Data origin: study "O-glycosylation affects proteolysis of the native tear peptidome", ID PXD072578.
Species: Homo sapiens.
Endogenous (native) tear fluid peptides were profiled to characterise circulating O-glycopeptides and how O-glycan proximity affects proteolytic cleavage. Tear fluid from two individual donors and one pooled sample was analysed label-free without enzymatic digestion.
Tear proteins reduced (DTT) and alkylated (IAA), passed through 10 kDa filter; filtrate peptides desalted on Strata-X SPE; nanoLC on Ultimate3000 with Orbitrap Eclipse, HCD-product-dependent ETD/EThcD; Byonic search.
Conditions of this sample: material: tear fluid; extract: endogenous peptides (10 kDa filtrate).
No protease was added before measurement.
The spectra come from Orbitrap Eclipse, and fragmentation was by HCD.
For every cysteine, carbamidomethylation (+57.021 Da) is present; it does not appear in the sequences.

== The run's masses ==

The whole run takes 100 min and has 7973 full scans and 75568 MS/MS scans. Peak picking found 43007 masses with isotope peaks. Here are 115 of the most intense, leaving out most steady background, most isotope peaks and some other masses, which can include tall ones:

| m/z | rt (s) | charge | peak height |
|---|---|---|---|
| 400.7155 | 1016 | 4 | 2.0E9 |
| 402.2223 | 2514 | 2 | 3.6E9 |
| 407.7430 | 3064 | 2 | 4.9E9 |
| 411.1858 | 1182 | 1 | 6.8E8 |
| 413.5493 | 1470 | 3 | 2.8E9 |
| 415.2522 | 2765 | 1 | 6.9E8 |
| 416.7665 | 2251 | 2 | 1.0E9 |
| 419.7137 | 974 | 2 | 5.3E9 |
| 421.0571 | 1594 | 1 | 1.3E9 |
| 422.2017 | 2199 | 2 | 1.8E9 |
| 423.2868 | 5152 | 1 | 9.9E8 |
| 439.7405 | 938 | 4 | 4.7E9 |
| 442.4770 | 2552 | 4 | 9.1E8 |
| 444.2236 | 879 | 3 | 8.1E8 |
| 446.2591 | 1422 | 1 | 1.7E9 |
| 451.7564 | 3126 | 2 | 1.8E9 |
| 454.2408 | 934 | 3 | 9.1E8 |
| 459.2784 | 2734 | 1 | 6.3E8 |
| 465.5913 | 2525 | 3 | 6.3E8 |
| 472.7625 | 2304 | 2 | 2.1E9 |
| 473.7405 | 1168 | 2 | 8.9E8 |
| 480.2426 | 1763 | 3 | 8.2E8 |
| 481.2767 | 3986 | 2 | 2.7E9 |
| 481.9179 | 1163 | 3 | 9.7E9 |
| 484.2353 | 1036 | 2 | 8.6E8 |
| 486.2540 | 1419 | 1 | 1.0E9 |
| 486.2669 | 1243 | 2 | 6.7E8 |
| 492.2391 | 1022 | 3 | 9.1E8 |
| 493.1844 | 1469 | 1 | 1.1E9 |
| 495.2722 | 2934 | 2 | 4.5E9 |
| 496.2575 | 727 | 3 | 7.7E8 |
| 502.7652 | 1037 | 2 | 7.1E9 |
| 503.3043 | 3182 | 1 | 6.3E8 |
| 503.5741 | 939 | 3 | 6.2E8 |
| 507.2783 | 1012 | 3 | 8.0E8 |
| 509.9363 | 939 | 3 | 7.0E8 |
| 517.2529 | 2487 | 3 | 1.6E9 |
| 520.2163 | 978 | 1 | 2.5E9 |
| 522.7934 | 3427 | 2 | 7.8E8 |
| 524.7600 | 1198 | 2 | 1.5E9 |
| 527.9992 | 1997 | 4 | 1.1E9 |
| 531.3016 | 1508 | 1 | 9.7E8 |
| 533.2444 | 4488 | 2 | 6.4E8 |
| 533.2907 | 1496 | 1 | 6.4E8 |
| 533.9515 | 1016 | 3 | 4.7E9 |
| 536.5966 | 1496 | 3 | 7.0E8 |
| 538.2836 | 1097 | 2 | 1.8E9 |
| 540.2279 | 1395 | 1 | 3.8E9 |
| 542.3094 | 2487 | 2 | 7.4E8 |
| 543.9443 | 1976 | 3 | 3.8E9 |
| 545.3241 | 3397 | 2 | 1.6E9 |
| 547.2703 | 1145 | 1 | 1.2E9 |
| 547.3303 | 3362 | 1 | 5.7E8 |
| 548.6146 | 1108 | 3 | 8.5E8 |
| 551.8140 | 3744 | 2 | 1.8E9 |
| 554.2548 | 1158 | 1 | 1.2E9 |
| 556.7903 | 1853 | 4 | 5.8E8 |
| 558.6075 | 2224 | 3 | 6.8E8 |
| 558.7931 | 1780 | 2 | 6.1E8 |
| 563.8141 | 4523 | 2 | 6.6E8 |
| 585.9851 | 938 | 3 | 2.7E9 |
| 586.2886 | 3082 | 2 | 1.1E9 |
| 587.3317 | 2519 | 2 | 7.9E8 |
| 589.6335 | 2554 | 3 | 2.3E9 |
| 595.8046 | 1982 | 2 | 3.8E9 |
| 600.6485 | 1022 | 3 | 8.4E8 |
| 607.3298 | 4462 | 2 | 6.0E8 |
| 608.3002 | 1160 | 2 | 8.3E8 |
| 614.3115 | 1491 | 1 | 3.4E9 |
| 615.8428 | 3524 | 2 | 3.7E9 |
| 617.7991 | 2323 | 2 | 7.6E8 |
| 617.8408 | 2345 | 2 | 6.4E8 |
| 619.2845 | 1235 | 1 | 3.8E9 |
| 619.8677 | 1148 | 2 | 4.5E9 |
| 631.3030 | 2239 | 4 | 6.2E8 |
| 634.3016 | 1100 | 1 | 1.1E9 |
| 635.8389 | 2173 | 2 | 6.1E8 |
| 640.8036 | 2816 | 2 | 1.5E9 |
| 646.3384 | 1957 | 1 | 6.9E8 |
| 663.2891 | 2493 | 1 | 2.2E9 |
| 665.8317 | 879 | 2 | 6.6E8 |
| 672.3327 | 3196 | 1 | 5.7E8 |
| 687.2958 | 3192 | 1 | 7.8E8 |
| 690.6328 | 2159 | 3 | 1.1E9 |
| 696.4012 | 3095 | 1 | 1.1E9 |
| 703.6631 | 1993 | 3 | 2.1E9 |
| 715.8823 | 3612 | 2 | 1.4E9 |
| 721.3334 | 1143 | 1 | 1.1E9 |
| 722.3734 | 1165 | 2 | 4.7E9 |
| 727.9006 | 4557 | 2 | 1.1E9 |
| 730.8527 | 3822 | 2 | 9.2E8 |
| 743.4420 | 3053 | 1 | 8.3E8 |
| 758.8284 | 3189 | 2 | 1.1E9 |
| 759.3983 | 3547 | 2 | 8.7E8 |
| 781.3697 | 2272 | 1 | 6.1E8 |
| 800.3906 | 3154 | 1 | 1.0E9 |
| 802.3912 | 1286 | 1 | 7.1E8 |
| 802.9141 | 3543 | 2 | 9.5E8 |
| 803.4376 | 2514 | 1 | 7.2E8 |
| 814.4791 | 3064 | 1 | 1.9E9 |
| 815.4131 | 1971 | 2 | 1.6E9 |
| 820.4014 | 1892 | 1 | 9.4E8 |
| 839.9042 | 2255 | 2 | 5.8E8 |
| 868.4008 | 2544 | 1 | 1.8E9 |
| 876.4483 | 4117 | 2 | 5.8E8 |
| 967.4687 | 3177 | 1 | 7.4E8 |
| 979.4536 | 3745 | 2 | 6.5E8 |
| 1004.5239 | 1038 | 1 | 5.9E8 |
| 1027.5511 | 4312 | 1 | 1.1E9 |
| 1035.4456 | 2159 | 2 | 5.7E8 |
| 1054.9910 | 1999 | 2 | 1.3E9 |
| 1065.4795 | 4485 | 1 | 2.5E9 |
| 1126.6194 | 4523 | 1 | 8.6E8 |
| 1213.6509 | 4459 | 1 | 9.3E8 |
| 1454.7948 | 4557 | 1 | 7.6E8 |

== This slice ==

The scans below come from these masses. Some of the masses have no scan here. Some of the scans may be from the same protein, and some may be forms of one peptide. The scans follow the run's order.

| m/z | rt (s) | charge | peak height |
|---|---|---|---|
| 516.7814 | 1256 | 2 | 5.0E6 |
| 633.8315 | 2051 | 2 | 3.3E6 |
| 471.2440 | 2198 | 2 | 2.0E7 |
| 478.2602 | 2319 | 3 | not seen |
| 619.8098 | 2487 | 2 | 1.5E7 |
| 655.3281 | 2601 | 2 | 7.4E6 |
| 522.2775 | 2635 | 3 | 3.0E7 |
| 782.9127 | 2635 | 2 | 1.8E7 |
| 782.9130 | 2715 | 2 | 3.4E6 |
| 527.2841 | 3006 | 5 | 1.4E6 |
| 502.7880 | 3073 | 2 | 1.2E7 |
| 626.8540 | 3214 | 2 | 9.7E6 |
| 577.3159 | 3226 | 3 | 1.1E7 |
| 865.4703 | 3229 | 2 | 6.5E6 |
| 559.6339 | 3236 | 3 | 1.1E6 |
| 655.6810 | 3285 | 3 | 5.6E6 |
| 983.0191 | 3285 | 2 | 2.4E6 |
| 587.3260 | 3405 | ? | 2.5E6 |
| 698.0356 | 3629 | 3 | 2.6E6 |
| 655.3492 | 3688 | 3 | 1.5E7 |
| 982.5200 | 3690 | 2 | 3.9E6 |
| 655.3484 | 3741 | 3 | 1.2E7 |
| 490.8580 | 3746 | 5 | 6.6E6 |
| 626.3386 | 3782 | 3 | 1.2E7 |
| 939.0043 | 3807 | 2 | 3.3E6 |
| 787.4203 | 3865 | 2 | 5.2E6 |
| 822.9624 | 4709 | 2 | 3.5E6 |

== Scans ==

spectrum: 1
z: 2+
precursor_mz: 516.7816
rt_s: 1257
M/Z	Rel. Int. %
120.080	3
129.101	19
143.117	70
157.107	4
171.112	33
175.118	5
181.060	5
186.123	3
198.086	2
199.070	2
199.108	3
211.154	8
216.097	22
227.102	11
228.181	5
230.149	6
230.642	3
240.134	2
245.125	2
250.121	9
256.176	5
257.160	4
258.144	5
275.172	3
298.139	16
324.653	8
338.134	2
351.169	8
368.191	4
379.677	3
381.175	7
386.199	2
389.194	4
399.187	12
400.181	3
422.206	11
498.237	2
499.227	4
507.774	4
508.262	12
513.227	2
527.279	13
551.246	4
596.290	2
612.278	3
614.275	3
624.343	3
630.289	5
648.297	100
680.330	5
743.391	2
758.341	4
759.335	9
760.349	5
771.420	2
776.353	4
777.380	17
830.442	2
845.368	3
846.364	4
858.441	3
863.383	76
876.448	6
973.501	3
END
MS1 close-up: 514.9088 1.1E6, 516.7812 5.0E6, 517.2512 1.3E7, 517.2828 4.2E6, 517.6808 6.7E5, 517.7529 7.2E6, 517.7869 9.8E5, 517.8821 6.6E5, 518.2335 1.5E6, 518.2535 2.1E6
Identified fragments: 175.118 y1+; 680.330 y6+; 777.380 y7+; 389.194 y7++; 876.448 y8+; 256.176 b2+; 624.343 b6+; 771.420 b7+; 858.441 b8+; 157.107 y1-H2O+; 245.125 y2-NH3+; 760.349 y7-NH3+; 228.181 a2+; 830.442 a8+; 507.774 prec-H2O++; 508.262 prec-NH3++; 120.080 imm. F
Peptide candidates: {"RVPPSSFSR": 0.90}
Protein: Opiorphin prepropeptide (OPRPN, Q99935)

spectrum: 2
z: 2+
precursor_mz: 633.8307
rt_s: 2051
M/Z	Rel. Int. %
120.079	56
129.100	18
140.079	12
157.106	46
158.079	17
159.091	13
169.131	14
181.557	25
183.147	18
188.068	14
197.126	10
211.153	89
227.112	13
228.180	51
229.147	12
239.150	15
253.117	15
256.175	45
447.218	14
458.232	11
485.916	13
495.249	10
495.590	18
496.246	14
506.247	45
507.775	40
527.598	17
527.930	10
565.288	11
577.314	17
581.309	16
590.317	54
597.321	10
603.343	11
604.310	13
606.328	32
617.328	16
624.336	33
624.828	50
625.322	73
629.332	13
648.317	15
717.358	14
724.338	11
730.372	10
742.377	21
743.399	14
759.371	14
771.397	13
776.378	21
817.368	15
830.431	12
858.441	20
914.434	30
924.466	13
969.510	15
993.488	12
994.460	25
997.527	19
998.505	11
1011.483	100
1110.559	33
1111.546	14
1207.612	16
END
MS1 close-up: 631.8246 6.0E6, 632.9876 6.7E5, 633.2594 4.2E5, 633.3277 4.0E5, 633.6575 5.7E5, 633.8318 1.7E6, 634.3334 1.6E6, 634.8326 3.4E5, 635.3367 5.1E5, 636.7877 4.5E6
Compared with scan 1, the neutral mass is about 234.10 Da heavier. Recurring here: scan 1's b2+, b6+ and b8+. Shifted by that mass, divided by the ion's charge: scan 1's y6+ to 914.434 (y8+ here), y7+ to 1011.483 (y9+ here), y7++ to 506.247 (y9++ here), y8+ to 1110.559 (y10+ here).
Identified fragments: 253.117 y2+; 496.246 y4+; 914.434 y8+; 1011.483 y9+; 506.247 y9++; 1110.559 y10+; 256.175 b2+; 624.336 b6+; 858.441 b8+; 507.775 b9++; 581.309 b10++; 994.460 y9-NH3+; 239.150 b2-NH3+; 606.328 b6-H2O+; 997.527 b9-NH3+; 228.180 a2+; 624.828 prec-H2O++; 625.322 prec-NH3++; 169.131 int(VP-CO); 197.126 int(VP); 120.079 imm. F
Peptide candidates: {"RVPPSSFSRFS": 0.99}
Protein: Opiorphin prepropeptide (OPRPN, Q99935)

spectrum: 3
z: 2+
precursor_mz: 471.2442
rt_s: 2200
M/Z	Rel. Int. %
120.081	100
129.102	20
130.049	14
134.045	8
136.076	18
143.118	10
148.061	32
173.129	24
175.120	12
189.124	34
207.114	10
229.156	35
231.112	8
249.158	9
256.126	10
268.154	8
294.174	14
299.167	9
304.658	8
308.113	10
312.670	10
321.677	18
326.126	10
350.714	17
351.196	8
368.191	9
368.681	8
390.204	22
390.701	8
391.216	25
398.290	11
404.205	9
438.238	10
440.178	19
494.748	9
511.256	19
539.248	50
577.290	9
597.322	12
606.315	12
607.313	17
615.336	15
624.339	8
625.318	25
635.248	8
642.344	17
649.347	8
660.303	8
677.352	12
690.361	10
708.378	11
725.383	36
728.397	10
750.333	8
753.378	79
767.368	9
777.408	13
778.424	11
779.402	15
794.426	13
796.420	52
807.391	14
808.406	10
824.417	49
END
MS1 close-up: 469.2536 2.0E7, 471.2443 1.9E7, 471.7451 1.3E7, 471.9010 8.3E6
Identified fragments: 189.124 y2+; 794.426 y7+; 391.216 b3+; 625.318 b5+; 753.378 b6+; 824.417 b7+; 690.361 y6-NH3+; 607.313 b5-H2O+; 368.191 b6-H2O++; 368.681 b6-NH3++; 807.391 b7-NH3+; 207.114 a2+; 597.322 a5+; 725.383 a6+; 796.420 a7+; 120.081 imm. F
Peptide candidates: {"FSRFSQAV": 0.98}
Protein: Opiorphin prepropeptide (OPRPN, Q99935)

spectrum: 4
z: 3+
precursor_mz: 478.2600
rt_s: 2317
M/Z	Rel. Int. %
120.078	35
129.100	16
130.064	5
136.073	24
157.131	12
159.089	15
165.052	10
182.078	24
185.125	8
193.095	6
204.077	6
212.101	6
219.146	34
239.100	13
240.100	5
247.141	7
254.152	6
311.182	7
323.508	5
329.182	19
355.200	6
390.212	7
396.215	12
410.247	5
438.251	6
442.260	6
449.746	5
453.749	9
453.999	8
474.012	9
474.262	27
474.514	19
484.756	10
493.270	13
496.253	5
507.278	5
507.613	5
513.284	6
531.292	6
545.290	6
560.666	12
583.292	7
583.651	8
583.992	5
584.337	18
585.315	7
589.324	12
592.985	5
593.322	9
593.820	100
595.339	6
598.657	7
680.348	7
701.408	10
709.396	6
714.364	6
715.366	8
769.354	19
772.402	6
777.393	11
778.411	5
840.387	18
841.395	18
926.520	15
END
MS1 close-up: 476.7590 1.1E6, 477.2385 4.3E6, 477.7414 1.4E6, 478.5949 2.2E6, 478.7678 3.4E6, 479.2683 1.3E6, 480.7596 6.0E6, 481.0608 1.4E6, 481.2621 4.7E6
Identified fragments: 496.253 y4+; 583.292 y5+; 680.348 y6+; 777.393 y7+; 545.290 y10++; 593.820 y11++; 396.215 y11+++; 247.141 b2+; 585.315 y11-NH3++; 219.146 a2+; 254.152 int(VPG); 311.182 int(PGR); 120.078 imm. F
Peptide candidates: {"FVPGRVPPSSFSR": 0.99}
Protein: Opiorphin prepropeptide (OPRPN, Q99935)

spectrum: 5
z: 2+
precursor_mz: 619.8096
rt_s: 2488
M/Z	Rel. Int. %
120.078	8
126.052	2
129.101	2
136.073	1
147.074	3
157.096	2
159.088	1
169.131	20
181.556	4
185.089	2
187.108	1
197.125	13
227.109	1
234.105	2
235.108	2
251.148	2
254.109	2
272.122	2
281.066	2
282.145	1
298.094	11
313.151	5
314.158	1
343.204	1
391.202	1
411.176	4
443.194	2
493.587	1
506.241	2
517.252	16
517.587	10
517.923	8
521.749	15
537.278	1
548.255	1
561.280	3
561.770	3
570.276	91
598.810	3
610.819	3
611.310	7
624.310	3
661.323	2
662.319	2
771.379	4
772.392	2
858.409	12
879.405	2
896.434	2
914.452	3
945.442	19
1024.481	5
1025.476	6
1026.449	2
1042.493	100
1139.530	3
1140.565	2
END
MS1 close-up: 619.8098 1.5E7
Identified fragments: 147.074 y1+; 234.105 y2+; 537.278 y4+; 624.310 y5+; 771.379 y6+; 858.409 y7+; 945.442 y8+; 1042.493 y9+; 521.749 y9++; 1139.530 y10+; 570.276 y10++; 197.125 b2+; 1024.481 y9-H2O+; 1025.476 y9-NH3+; 561.280 y10-H2O++; 561.770 y10-NH3++; 169.131 a2+; 235.108 int(SF); 272.122 int(PSS); 282.145 int(PPS); 662.319 int(PSSFSR); 120.078 imm. F
Peptide candidates: {"VPPSSFSRFSQ": 0.99}
Protein: Opiorphin prepropeptide (OPRPN, Q99935)

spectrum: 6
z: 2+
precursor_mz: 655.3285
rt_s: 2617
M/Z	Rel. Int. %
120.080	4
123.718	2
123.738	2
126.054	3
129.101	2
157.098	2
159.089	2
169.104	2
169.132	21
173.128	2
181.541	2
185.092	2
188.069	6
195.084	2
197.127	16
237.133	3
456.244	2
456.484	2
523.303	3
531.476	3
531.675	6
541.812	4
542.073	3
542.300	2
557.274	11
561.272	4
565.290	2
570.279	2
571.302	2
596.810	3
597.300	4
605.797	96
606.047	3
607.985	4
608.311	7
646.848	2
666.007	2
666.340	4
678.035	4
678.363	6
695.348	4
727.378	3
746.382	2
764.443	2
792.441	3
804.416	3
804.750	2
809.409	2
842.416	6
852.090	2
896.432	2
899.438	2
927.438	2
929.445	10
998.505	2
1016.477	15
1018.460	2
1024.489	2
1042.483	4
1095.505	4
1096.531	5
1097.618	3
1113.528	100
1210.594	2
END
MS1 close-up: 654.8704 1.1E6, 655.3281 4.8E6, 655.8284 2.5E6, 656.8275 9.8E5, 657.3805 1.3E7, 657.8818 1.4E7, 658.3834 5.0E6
Against scan 5, the neutral mass is about 71.04 Da heavier. Recurring here: scan 5's b2+. Shifted by that mass: that scan's y4+ to 608.311 (y5+ here), y5+ to 695.348 (y6+ here), y6+ to 842.416 (y7+ here), y7+ to 929.445 (y8+ here), y8+ to 1016.477 (y9+ here).
Identified fragments: 608.311 y5+; 695.348 y6+; 842.416 y7+; 929.445 y8+; 1016.477 y9+; 1113.528 y10+; 557.274 y10++; 1210.594 y11+; 605.797 y11++; 197.127 b2+; 1095.505 y10-H2O+; 597.300 b6-H2O+; 169.132 a2+; 157.098 int(PS-CO); 185.092 int(PS); 120.080 imm. F
Peptide candidates: {"VPPSSFSRFSQA": 0.99}
Protein: Opiorphin prepropeptide (OPRPN, Q99935)

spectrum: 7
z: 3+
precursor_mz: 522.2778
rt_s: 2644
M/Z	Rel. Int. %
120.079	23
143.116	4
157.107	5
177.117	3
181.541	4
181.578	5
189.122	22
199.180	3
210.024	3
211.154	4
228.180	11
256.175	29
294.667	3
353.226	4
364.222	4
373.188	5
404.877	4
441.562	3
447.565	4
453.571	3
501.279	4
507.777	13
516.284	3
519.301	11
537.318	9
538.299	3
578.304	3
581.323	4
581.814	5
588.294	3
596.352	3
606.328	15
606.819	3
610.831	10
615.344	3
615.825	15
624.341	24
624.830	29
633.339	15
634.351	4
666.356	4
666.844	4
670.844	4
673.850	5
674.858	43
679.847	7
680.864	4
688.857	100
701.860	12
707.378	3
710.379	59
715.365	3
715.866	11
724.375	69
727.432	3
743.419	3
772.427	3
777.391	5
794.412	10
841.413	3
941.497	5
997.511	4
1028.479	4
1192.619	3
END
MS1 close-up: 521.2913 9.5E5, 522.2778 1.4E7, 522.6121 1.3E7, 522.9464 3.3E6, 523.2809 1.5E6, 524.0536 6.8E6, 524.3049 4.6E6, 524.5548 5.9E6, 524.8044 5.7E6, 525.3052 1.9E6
Relative to scan 2, this peptide measures about 298.16 Da heavier. The peaks in common include scan 2's b2+, b6+, b9++ and b10++. Moved by the same mass: scan 2's y4+ to 794.412 (y7+ here).
Identified fragments: 189.122 y2+; 707.378 y6+; 794.412 y7+; 941.497 y8+; 256.175 b2+; 353.226 b3+; 177.117 b3++; 537.318 b5+; 624.341 b6+; 507.777 b9++; 581.323 b10++; 624.830 b11++; 688.857 b12++; 724.375 b13++; 777.391 y7-NH3+; 120.079 b2-NH3++; 519.301 b5-H2O+; 606.328 b6-H2O+; 841.413 b8-NH3+; 997.511 b9-NH3+; 615.825 b11-H2O++; 679.847 b12-H2O++; 715.365 b13-H2O++; 715.866 b13-NH3++; 228.180 a2+; 596.352 a6+; 516.284 prec-H2O+++
Peptide candidates: {"RVPPSSFSRFSQAV": 0.99}
Protein: Opiorphin prepropeptide (OPRPN, Q99935)

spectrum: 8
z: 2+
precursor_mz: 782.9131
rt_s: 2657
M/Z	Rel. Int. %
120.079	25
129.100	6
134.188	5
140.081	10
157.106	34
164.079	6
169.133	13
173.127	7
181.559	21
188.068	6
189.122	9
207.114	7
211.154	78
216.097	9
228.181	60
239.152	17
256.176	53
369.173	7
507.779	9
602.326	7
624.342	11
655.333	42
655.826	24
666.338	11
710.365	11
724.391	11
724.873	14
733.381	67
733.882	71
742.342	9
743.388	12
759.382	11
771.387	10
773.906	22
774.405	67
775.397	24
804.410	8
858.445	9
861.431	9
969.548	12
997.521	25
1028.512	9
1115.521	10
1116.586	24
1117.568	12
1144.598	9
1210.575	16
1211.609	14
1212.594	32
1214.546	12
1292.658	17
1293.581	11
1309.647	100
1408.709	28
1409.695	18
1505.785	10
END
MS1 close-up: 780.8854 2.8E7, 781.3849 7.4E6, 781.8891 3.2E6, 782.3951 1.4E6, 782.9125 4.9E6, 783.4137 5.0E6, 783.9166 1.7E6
Same neutral mass as scan 7, in a different charge state and at about the same time. Shared peaks include that scan's b2+, b6+, b9++ and y2+.
Identified fragments: 189.122 y2+; 1028.512 y9+; 1212.594 y11+; 1309.647 y12+; 655.333 y12++; 1408.709 y13+; 256.176 b2+; 624.342 b6+; 858.445 b8+; 507.779 b9++; 239.152 b2-NH3+; 997.521 b9-NH3+; 1144.598 b10-NH3+; 228.181 a2+; 773.906 prec-H2O++; 774.405 prec-NH3++; 216.097 int(SQ); 369.173 int(PPSS); 120.079 imm. F
Peptide candidates: {"RVPPSSFSRFSQAV": 0.99}
Protein: Opiorphin prepropeptide (OPRPN, Q99935)

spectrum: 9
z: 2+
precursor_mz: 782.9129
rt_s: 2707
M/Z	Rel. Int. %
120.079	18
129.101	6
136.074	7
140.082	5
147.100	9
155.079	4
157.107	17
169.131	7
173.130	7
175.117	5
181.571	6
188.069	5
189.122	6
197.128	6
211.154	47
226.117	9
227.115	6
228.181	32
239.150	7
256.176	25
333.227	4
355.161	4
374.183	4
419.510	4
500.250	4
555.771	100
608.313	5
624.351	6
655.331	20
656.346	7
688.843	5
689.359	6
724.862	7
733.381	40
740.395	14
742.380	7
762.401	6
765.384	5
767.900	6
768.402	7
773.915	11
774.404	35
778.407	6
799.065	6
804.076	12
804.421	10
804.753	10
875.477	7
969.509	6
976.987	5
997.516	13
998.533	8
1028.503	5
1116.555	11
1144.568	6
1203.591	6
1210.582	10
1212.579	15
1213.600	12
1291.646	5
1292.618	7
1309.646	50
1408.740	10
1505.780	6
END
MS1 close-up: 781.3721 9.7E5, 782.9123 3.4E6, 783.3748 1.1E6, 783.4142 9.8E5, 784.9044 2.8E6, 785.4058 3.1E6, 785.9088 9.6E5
The same neutral mass as scan 7, in a different charge state. Shared peaks include scan 7's b2+, b6+ and y2+.
Identified fragments: 189.122 y2+; 1028.503 y9+; 1212.579 y11+; 1309.646 y12+; 655.331 y12++; 1408.740 y13+; 256.176 b2+; 624.351 b6+; 689.359 y6-H2O+; 1291.646 y12-H2O+; 1292.618 y12-NH3+; 239.150 b2-NH3+; 997.516 b9-NH3+; 1144.568 b10-NH3+; 228.181 a2+; 773.915 prec-H2O++; 774.404 prec-NH3++; 120.079 imm. F
Peptide candidates: {"RVPPSSFSRFSQAV": 0.90}
Protein: Opiorphin prepropeptide (OPRPN, Q99935)

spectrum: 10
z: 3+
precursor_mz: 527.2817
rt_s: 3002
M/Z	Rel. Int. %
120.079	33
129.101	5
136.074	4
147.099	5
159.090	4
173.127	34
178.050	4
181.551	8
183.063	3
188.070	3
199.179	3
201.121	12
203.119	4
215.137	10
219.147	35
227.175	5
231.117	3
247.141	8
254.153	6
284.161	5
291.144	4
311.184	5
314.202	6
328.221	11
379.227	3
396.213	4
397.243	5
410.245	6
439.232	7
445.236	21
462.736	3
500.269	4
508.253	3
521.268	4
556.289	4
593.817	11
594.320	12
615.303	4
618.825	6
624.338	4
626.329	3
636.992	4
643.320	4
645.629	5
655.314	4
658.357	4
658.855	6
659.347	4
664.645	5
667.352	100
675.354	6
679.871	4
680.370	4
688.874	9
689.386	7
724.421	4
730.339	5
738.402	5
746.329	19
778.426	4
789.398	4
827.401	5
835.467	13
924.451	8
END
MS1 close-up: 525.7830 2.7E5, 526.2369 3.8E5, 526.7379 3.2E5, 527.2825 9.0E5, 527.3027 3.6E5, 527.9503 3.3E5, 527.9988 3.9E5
Relative to scan 4, this peptide measures about 147.07 Da heavier. Recurring here: that scan's b2+. Shifted by that mass, divided by the ion's charge: that scan's y4+ to 643.320 (y5+ here), y6+ to 827.401 (y7+ here), y7+ to 924.451 (y8+ here), y10++ to 618.825 (y11++ here), y11++ to 667.352 (y12++ here).
Identified fragments: 556.289 y4+; 643.320 y5+; 730.339 y6+; 827.401 y7+; 924.451 y8+; 462.736 y8++; 618.825 y11++; 667.352 y12++; 445.236 y12+++; 247.141 b2+; 658.357 y12-H2O++; 219.147 a2+; 311.184 int(PGR); 120.079 imm. F
Peptide candidates: {"FVPGRVPPSSFSRF": 0.99}
Protein: Opiorphin prepropeptide (OPRPN, Q99935)

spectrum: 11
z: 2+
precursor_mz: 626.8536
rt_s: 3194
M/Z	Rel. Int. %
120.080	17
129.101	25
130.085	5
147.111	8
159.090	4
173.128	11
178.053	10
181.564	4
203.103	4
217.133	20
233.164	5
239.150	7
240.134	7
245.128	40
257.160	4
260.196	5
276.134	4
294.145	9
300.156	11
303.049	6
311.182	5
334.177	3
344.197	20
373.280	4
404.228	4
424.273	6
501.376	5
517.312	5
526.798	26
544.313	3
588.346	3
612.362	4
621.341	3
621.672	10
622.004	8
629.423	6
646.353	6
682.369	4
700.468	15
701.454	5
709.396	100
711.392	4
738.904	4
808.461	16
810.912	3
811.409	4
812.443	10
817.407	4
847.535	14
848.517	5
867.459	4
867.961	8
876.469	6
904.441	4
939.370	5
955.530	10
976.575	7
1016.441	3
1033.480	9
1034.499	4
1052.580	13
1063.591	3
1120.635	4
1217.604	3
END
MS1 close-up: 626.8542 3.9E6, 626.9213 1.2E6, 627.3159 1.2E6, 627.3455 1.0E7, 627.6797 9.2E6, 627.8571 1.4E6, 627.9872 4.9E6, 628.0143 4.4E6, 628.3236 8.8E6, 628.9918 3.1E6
Identified fragments: 203.103 y2+; 300.156 y3+; 709.396 y7+; 808.461 y8+; 955.530 y9+; 1052.580 y10+; 526.798 y10++; 544.313 b5+; 173.128 a2+; 311.182 int(PGR); 344.197 int(PFV); 120.080 imm. F
Peptide candidates: {"SLPFVPGRVPPS": 0.98}
Protein: Opiorphin prepropeptide (OPRPN, Q99935)
Looks chimeric with: KQFIENGSEFAQKLLK (3+), giving 147.111 y1+; 257.160 b2+; 260.196 y2+; 373.280 y3+; 404.228 b3+; 501.376 y4+; 517.312 b4+; 646.353 b5+; 700.468 y6+; 847.535 y7+; 976.575 y8+; 1120.635 y10+

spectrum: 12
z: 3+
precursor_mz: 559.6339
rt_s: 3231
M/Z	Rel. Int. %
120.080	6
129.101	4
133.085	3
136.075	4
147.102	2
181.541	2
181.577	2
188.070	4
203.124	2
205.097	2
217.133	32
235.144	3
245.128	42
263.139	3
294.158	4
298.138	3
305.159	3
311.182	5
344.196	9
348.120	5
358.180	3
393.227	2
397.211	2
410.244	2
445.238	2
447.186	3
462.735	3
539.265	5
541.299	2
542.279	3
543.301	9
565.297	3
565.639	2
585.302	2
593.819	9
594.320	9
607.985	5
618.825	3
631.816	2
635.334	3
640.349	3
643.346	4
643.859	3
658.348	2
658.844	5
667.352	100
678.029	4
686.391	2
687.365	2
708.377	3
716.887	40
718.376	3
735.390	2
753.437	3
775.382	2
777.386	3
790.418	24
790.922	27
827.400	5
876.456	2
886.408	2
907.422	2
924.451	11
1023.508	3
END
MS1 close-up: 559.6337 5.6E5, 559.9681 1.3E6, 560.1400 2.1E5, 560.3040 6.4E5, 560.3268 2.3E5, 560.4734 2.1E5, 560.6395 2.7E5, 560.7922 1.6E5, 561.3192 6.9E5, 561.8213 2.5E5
Relative to scan 10, the neutral mass is about 97.06 Da heavier. Shared peaks include that scan's y7+, y8+, y8++, y11++, y12++ and y12+++. Shifted by that mass: that scan's b2+ to 344.196 (b3+ here).
Identified fragments: 827.400 y7+; 924.451 y8+; 462.735 y8++; 618.825 y11++; 667.352 y12++; 445.238 y12+++; 716.887 y13++; 790.418 y14++; 245.128 b2+; 344.196 b3+; 753.437 b7+; 305.159 y2-NH3+; 539.265 y4-NH3+; 907.422 y8-NH3+; 658.348 y12-H2O++; 658.844 y12-NH3++; 708.377 y13-NH3++; 217.133 a2+; 311.182 int(PGR); 120.080 imm. F; 790.922 y14++ M+1
Peptide candidates: {"PFVPGRVPPSSFSRF": 0.99}
Protein: Opiorphin prepropeptide (OPRPN, Q99935)

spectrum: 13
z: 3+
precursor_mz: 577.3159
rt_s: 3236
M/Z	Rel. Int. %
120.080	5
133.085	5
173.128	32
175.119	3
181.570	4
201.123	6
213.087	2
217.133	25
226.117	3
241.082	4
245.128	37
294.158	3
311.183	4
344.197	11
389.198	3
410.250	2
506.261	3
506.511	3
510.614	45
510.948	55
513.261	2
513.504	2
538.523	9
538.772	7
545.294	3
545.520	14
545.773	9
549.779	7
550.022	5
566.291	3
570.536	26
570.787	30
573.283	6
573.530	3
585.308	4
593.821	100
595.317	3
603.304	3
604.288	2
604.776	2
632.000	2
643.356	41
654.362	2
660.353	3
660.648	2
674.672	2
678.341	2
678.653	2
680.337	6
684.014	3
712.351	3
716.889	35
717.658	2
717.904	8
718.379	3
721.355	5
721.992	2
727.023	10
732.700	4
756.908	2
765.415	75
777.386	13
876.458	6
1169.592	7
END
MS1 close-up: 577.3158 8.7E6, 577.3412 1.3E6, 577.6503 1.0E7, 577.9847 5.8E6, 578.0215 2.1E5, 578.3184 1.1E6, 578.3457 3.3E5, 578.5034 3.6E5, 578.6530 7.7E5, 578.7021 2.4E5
Compared with scan 4, the neutral mass is about 297.17 Da heavier. Recurring here: that scan's y6+, y7+, y10++ and y11++.
Identified fragments: 175.119 y1+; 680.337 y6+; 777.386 y7+; 389.198 y7++; 876.458 y8+; 545.294 y10++; 593.821 y11++; 643.356 y12++; 716.889 y13++; 765.415 y14++; 510.614 y14+++; 201.123 b2+; 245.128 y2-NH3+; 585.308 y11-NH3++; 756.908 y14-NH3++; 173.128 a2+; 311.183 int(PGR); 344.197 int(PFV); 410.250 int(VPGR); 120.080 imm. F; 510.948 y14+++ M+1
Peptide candidates: {"SLPFVPGRVPPSSFSR": 0.99}
Protein: Opiorphin prepropeptide (OPRPN, Q99935)

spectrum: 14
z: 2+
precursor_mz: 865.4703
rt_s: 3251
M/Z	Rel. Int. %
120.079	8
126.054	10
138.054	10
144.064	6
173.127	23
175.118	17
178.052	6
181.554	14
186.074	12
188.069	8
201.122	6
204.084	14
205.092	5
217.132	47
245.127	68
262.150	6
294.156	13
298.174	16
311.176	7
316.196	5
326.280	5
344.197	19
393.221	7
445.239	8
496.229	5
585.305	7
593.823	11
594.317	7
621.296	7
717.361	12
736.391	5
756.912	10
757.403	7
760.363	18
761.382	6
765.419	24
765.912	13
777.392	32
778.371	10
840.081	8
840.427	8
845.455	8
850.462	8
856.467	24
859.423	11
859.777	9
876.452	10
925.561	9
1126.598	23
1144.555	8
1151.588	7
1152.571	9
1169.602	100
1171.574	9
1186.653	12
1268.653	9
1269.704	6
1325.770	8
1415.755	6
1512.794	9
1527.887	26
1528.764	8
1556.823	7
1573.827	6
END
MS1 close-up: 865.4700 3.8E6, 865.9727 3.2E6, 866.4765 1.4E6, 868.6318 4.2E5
The same neutral mass as scan 13, in a different charge state and at about the same time. The peaks in common include scan 13's b2+, y1+, y7+, y8+, y11++ and y14++.
Identified fragments: 175.118 y1+; 262.150 y2+; 777.392 y7+; 876.452 y8+; 1186.653 y11+; 593.823 y11++; 765.419 y14++; 201.122 b2+; 298.174 b3+; 445.239 b4+; 245.127 y2-NH3+; 760.363 y7-NH3+; 859.423 y8-NH3+; 1169.602 y11-NH3+; 585.305 y11-NH3++; 1268.653 y12-NH3+; 1415.755 y13-NH3+; 1512.794 y14-NH3+; 756.912 y14-NH3++; 173.127 a2+; 856.467 prec-H2O++; 344.197 int(PFV); 120.079 imm. F
Peptide candidates: {"SLPFVPGRVPPSSFSR": 0.99}
Protein: Opiorphin prepropeptide (OPRPN, Q99935)

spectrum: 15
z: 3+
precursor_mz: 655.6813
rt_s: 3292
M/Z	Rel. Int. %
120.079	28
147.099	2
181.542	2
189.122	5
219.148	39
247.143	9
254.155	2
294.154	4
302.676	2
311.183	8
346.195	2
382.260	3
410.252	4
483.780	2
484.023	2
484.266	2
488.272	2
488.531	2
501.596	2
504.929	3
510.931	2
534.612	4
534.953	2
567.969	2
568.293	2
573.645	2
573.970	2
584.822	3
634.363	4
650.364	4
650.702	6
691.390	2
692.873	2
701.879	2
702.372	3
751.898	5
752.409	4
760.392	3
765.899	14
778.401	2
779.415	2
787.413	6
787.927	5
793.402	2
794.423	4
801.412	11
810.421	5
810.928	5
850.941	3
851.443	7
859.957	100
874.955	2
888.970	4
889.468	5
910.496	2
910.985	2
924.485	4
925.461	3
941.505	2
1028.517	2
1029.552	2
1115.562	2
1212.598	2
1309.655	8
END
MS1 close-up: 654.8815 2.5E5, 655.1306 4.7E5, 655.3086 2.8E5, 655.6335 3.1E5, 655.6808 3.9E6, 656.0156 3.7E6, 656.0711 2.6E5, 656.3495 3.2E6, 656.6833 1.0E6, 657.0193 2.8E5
Compared with scan 10, the neutral mass is about 385.20 Da heavier. Recurring here: scan 10's b2+. Moved by the same mass, divided by the ion's charge: that scan's y5+ to 1028.517 (y9+ here), y6+ to 1115.562 (y10+ here), y7+ to 1212.598 (y11+ here), y8+ to 1309.655 (y12+ here), y12++ to 859.957 (y16++ here).
Identified fragments: 189.122 y2+; 794.423 y7+; 1028.517 y9+; 1115.562 y10+; 1212.598 y11+; 1309.655 y12+; 859.957 y16++; 247.143 b2+; 888.970 b16++; 924.485 b17++; 850.941 y16-H2O++; 851.443 y16-NH3++; 219.148 a2+; 311.183 int(PGR); 410.252 int(VPGR); 120.079 imm. F; 889.468 b16++ M+1
Peptide candidates: {"FVPGRVPPSSFSRFSQAV": 0.90}
Protein: Opiorphin prepropeptide (OPRPN, Q99935)

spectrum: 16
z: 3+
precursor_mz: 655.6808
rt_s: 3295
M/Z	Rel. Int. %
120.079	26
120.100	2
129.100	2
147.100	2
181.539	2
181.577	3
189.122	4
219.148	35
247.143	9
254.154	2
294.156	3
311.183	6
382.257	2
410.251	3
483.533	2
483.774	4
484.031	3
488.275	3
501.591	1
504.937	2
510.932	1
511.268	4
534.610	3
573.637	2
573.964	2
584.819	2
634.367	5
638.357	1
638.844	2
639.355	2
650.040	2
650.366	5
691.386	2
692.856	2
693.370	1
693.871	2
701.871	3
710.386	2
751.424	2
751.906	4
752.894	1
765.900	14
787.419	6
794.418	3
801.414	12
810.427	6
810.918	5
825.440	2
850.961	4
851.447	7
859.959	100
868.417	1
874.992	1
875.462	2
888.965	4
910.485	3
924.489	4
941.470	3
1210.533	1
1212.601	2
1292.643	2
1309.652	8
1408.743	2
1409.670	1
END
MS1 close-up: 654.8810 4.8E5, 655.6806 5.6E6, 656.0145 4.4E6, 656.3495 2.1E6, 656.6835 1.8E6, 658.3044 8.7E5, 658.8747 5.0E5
The same precursor as scan 15 and at about the same time. The peaks in common include scan 15's b2+, b16++, b17++, y2+, y7+, y11+, y12+ and y16++.
Identified fragments: 189.122 y2+; 794.418 y7+; 941.470 y8+; 1212.601 y11+; 1309.652 y12+; 1408.743 y13+; 859.959 y16++; 573.637 y16+++; 247.143 b2+; 888.965 b16++; 924.489 b17++; 1292.643 y12-NH3+; 850.961 y16-H2O++; 851.447 y16-NH3++; 639.355 b6-NH3+; 219.148 a2+; 311.183 int(PGR); 410.251 int(VPGR); 120.079 imm. F
Peptide candidates: {"FVPGRVPPSSFSRFSQAV": 0.90}
Protein: Opiorphin prepropeptide (OPRPN, Q99935)

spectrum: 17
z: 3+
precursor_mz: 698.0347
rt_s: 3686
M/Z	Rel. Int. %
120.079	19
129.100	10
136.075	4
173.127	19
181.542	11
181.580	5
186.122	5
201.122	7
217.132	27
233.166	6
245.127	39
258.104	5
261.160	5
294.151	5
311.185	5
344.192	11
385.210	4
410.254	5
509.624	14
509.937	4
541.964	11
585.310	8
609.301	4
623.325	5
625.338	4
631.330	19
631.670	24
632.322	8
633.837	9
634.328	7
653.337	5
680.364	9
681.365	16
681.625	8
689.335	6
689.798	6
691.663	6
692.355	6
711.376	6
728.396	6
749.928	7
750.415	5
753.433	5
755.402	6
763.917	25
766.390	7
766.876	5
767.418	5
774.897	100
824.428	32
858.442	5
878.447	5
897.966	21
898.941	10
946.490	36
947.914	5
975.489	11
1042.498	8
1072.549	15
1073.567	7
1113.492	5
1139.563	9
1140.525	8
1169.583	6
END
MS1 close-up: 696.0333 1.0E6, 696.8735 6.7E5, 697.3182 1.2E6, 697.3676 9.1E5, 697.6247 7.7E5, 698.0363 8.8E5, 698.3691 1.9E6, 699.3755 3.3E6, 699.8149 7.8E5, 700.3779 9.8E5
Relative to scan 14, the neutral mass is about 362.16 Da heavier. The peaks in common include scan 14's b2+. Moved by the same mass, divided by the ion's charge: that scan's y7+ to 1139.563 (y10+ here), y11++ to 774.897 (y14++ here), y14++ to 946.490 (y17++ here).
Identified fragments: 1042.498 y9+; 1139.563 y10+; 774.897 y14++; 824.428 y15++; 897.966 y16++; 946.490 y17++; 631.330 y17+++; 201.122 b2+; 766.390 y14-NH3++; 680.364 b7-H2O+; 173.127 a2+; 692.355 prec-NH3+++; 120.079 imm. F; 631.670 y17+++ M+1
Peptide candidates: {"SLPFVPGRVPPSSFSRFSQ": 0.90}
Protein: Opiorphin prepropeptide (OPRPN, Q99935)

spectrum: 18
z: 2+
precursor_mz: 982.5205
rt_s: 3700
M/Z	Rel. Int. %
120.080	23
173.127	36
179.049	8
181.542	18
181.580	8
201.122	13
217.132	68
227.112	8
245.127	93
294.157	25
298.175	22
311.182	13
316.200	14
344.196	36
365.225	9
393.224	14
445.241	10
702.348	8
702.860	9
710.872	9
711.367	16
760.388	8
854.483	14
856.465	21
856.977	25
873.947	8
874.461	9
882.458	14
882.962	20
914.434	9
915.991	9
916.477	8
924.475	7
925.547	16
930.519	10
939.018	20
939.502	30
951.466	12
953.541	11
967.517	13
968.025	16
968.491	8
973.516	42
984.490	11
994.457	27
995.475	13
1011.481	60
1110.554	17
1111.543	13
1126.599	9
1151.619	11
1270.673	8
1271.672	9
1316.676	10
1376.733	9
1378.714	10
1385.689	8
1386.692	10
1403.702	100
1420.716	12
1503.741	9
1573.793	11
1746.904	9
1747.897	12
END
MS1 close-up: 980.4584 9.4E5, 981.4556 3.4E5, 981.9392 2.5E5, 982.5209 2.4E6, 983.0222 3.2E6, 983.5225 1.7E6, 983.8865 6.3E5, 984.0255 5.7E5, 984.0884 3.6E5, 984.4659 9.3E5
Compared with scan 17, the neutral mass is about 128.06 Da lighter. Recurring here: that scan's b2+. Shifted by that mass, divided by the ion's charge: that scan's y9+ to 914.434 (y8+ here), y14++ to 710.872 (y13++ here), y15++ to 760.388 (y14++ here), y17++ to 882.458 (y16++ here).
Identified fragments: 914.434 y8+; 1011.481 y9+; 1110.554 y10+; 1420.716 y13+; 710.872 y13++; 760.388 y14++; 882.458 y16++; 939.018 y17++; 201.122 b2+; 298.175 b3+; 445.241 b4+; 854.483 b8+; 953.541 b9+; 856.465 b16++; 994.457 y9-NH3+; 1403.702 y13-NH3+; 702.348 y13-NH3++; 1746.904 y16-NH3+; 873.947 y16-NH3++; 173.127 a2+; 973.516 prec-H2O++; 217.132 int(PF-CO); 245.127 int(PF); 311.182 int(PGR); 344.196 int(PFV); 120.080 imm. F; 882.962 y16++ M+1; 1747.897 y16-NH3+ M+1
Peptide candidates: {"SLPFVPGRVPPSSFSRFS": 0.99}
Protein: Opiorphin prepropeptide (OPRPN, Q99935)

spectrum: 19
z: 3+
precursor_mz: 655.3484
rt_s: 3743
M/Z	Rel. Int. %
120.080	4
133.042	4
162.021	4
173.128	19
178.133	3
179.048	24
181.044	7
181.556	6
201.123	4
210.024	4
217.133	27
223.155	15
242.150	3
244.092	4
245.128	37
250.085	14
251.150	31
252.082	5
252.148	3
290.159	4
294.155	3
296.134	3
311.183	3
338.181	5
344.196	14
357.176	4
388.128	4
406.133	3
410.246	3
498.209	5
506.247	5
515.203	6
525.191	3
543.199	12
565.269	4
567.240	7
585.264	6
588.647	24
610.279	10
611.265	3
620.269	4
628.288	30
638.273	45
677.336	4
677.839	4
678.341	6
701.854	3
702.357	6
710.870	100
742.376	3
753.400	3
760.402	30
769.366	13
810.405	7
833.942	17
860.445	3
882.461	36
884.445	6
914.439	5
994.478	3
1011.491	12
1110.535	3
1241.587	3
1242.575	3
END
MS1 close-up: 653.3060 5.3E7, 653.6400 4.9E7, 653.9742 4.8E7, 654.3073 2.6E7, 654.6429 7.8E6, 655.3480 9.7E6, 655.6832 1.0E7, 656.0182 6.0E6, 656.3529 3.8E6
The same neutral mass as scan 18, at another charge. Shared peaks include scan 18's b2+, y8+, y9+, y13++, y14++ and y16++.
Identified fragments: 914.439 y8+; 1011.491 y9+; 506.247 y9++; 710.870 y13++; 760.402 y14++; 833.942 y15++; 882.461 y16++; 588.647 y16+++; 201.123 b2+; 701.854 y13-H2O++; 702.357 y13-NH3++; 173.128 a2+; 311.183 int(PGR); 344.196 int(PFV); 120.080 imm. F
Peptide candidates: {"SLPFVPGRVPPSSFSRFS": 0.90}
Protein: Opiorphin prepropeptide (OPRPN, Q99935)

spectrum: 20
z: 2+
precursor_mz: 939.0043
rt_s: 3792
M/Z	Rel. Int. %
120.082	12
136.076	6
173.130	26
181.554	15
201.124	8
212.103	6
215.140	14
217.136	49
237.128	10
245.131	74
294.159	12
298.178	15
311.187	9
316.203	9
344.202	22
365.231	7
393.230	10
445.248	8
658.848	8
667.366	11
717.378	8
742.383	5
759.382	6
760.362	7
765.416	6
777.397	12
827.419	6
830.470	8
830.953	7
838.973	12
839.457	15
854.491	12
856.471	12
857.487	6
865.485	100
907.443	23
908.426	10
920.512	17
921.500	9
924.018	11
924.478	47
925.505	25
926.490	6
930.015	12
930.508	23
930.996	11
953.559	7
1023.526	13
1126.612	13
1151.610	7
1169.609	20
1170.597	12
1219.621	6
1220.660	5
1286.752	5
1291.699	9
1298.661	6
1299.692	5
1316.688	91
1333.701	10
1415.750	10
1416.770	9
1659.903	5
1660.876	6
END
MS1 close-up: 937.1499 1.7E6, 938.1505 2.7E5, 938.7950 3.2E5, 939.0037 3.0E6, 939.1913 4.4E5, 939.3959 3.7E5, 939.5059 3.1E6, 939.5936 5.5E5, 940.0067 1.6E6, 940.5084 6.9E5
Relative to scan 19, this peptide measures about 87.03 Da lighter. Recurring here: that scan's b2+. Moved by the same mass, divided by the ion's charge: scan 19's y8+ to 827.419 (y7+ here), y13++ to 667.366 (y12++ here).
Identified fragments: 827.419 y7+; 1023.526 y9+; 1333.701 y12+; 667.366 y12++; 201.124 b2+; 298.178 b3+; 445.248 b4+; 854.491 b8+; 953.559 b9+; 856.471 b16++; 907.443 y8-NH3+; 1219.621 y11-NH3+; 1316.688 y12-NH3+; 658.848 y12-NH3++; 1415.750 y13-NH3+; 173.130 a2+; 930.015 prec-H2O++; 930.508 prec-NH3++; 311.187 int(PGR); 120.082 imm. F
Peptide candidates: {"SLPFVPGRVPPSSFSRF": 0.99}
Protein: Opiorphin prepropeptide (OPRPN, Q99935)

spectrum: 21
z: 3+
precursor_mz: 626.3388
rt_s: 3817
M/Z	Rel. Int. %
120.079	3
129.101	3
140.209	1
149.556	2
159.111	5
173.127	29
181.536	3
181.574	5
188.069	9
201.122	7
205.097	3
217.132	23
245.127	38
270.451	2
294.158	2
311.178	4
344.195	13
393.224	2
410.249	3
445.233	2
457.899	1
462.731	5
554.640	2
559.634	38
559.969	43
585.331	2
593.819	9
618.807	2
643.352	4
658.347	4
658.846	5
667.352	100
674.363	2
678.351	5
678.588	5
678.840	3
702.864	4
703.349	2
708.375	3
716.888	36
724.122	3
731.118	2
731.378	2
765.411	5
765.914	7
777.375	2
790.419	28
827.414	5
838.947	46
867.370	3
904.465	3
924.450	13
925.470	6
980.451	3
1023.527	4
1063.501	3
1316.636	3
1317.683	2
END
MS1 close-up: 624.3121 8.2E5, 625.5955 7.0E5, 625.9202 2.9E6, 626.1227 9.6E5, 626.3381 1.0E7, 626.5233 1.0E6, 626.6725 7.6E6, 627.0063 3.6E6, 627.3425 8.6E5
Same neutral mass as scan 20, at another charge and at about the same time. The peaks in common include scan 20's b2+, y9+ and y12++.
Identified fragments: 924.450 y8+; 462.731 y8++; 1023.527 y9+; 667.352 y12++; 716.888 y13++; 790.419 y14++; 838.947 y15++; 559.634 y15+++; 201.122 b2+; 658.347 y12-H2O++; 658.846 y12-NH3++; 708.375 y13-NH3++; 173.127 a2+; 217.132 int(PF-CO); 245.127 int(PF); 344.195 int(PFV); 410.249 int(VPGR); 120.079 imm. F; 559.969 y15+++ M+1
Peptide candidates: {"SLPFVPGRVPPSSFSRF": 0.90}
Protein: Opiorphin prepropeptide (OPRPN, Q99935)

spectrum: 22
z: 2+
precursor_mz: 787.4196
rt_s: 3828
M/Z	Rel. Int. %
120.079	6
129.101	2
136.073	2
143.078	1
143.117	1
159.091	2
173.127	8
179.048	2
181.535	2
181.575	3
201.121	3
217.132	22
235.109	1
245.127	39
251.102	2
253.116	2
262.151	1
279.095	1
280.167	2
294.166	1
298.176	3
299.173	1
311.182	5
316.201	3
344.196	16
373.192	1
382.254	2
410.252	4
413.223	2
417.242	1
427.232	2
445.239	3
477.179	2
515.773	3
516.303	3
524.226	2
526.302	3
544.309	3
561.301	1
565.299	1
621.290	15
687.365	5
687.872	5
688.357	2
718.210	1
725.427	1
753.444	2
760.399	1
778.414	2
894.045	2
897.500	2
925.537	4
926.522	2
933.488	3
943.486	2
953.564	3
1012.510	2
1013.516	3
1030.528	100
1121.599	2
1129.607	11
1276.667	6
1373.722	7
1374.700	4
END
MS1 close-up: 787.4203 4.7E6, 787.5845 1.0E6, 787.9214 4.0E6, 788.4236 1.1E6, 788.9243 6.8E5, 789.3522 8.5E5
Relative to scan 13, the neutral mass is about 156.10 Da lighter. The peaks in common include that scan's b2+. Moved by the same mass, divided by the ion's charge: scan 13's y6+ to 524.226 (y5+ here), y7+ to 621.290 (y6+ here), y11++ to 515.773 (y10++ here), y12++ to 565.299 (y11++ here), y14++ to 687.365 (y13++ here).
Identified fragments: 253.116 y2+; 524.226 y5+; 621.290 y6+; 933.488 y9+; 1030.528 y10+; 515.773 y10++; 1129.607 y11+; 565.299 y11++; 1276.667 y12+; 1373.722 y13+; 687.365 y13++; 201.121 b2+; 298.176 b3+; 445.239 b4+; 544.309 b5+; 953.564 b9+; 235.109 y2-H2O+; 1012.510 y10-H2O+; 1013.516 y10-NH3+; 280.167 b3-H2O+; 427.232 b4-H2O+; 526.302 b5-H2O+; 173.127 a2+; 778.414 prec-H2O++; 217.132 int(PF-CO); 245.127 int(PF); 311.182 int(PGR); 344.196 int(PFV); 410.252 int(VPGR); 120.079 imm. F; 687.872 y13++ M+1
Peptide candidates: {"SLPFVPGRVPPSSFS": 0.99}
Protein: Opiorphin prepropeptide (OPRPN, Q99935)

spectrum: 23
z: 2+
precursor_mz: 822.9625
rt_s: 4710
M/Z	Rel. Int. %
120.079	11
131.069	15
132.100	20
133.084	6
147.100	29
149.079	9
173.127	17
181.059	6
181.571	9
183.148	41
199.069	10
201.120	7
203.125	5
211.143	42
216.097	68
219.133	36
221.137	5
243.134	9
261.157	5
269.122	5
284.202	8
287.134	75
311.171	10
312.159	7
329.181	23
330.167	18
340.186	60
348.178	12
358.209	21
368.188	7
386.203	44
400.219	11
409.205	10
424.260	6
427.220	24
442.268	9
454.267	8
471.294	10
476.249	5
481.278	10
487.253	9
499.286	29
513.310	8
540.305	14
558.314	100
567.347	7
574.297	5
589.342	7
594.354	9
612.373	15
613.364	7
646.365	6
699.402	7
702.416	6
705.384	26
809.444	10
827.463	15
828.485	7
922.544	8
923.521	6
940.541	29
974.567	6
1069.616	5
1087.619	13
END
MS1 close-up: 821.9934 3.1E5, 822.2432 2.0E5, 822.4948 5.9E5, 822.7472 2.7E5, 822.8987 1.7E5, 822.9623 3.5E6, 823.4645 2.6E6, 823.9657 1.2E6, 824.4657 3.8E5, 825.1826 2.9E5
Identified fragments: 132.100 y1+; 219.133 y2+; 348.178 y3+; 558.314 y5+; 705.384 y6+; 216.097 b2+; 287.134 b3+; 386.203 b4+; 499.286 b5+; 612.373 b6+; 699.402 b7+; 827.463 b8+; 940.541 b9+; 1087.619 b10+; 201.120 y2-H2O+; 330.167 y3-H2O+; 540.305 y5-H2O+; 199.069 b2-NH3+; 269.122 b3-H2O+; 368.188 b4-H2O+; 481.278 b5-H2O+; 594.354 b6-H2O+; 809.444 b8-H2O+; 922.544 b9-H2O+; 923.521 b9-NH3+; 1069.616 b10-H2O+; 358.209 a4+; 471.294 a5+; 183.148 int(PL-CO); 211.143 int(PL); 243.134 int(LE); 261.157 int(LF); 311.171 int(LSQ-H2O); 329.181 int(LSQ); 340.186 int(PLE); 427.220 int(PLES); 442.268 int(ILSQ); 476.249 int(SQLF); 487.253 int(FPLE); 120.079 imm. F
Peptide candidates: {"SQAVILSQLFPLESI": 0.99}
Protein: Opiorphin prepropeptide (OPRPN, Q99935)

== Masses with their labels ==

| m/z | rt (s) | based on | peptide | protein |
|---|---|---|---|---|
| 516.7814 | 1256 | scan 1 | RVPPSSFSR | OPRPN |
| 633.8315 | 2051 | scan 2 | RVPPSSFSRFS | OPRPN |
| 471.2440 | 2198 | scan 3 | FSRFSQAV | OPRPN |
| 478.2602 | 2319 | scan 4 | FVPGRVPPSSFSR | OPRPN |
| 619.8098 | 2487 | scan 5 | VPPSSFSRFSQ | OPRPN |
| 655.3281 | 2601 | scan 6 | VPPSSFSRFSQA | OPRPN |
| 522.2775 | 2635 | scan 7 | RVPPSSFSRFSQAV | OPRPN |
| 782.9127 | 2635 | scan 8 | RVPPSSFSRFSQAV | OPRPN |
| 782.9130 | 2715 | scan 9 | RVPPSSFSRFSQAV | OPRPN |
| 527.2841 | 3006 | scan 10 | FVPGRVPPSSFSRF | OPRPN |
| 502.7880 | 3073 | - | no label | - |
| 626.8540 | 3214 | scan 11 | SLPFVPGRVPPS | OPRPN |
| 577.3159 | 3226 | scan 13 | SLPFVPGRVPPSSFSR | OPRPN |
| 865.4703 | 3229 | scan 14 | SLPFVPGRVPPSSFSR | OPRPN |
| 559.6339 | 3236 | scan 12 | PFVPGRVPPSSFSRF | OPRPN |
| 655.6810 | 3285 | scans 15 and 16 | FVPGRVPPSSFSRFSQAV | OPRPN |
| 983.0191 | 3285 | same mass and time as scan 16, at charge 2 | FVPGRVPPSSFSRFSQAV | OPRPN |
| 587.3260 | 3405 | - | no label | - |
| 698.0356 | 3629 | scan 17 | SLPFVPGRVPPSSFSRFSQ | OPRPN |
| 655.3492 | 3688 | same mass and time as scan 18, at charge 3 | SLPFVPGRVPPSSFSRFS | OPRPN |
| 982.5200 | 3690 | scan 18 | SLPFVPGRVPPSSFSRFS | OPRPN |
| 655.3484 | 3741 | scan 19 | SLPFVPGRVPPSSFSRFS | OPRPN |
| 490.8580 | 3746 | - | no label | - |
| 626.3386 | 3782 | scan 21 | SLPFVPGRVPPSSFSRF | OPRPN |
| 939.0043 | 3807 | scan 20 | SLPFVPGRVPPSSFSRF | OPRPN |
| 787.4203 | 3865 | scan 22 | SLPFVPGRVPPSSFS | OPRPN |
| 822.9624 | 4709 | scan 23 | SQAVILSQLFPLESI | OPRPN |

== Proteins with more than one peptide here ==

- Scans 1, 2, 3, 4, 5, 6, 7, 8, 9, 10, 11, 12, 13, 14, 15, 16, 17, 18, 19, 20, 21, 22 and 23: 17 peptides of Opiorphin prepropeptide (OPRPN, Q99935). These scans cover residues 62-93 of its 248 residues.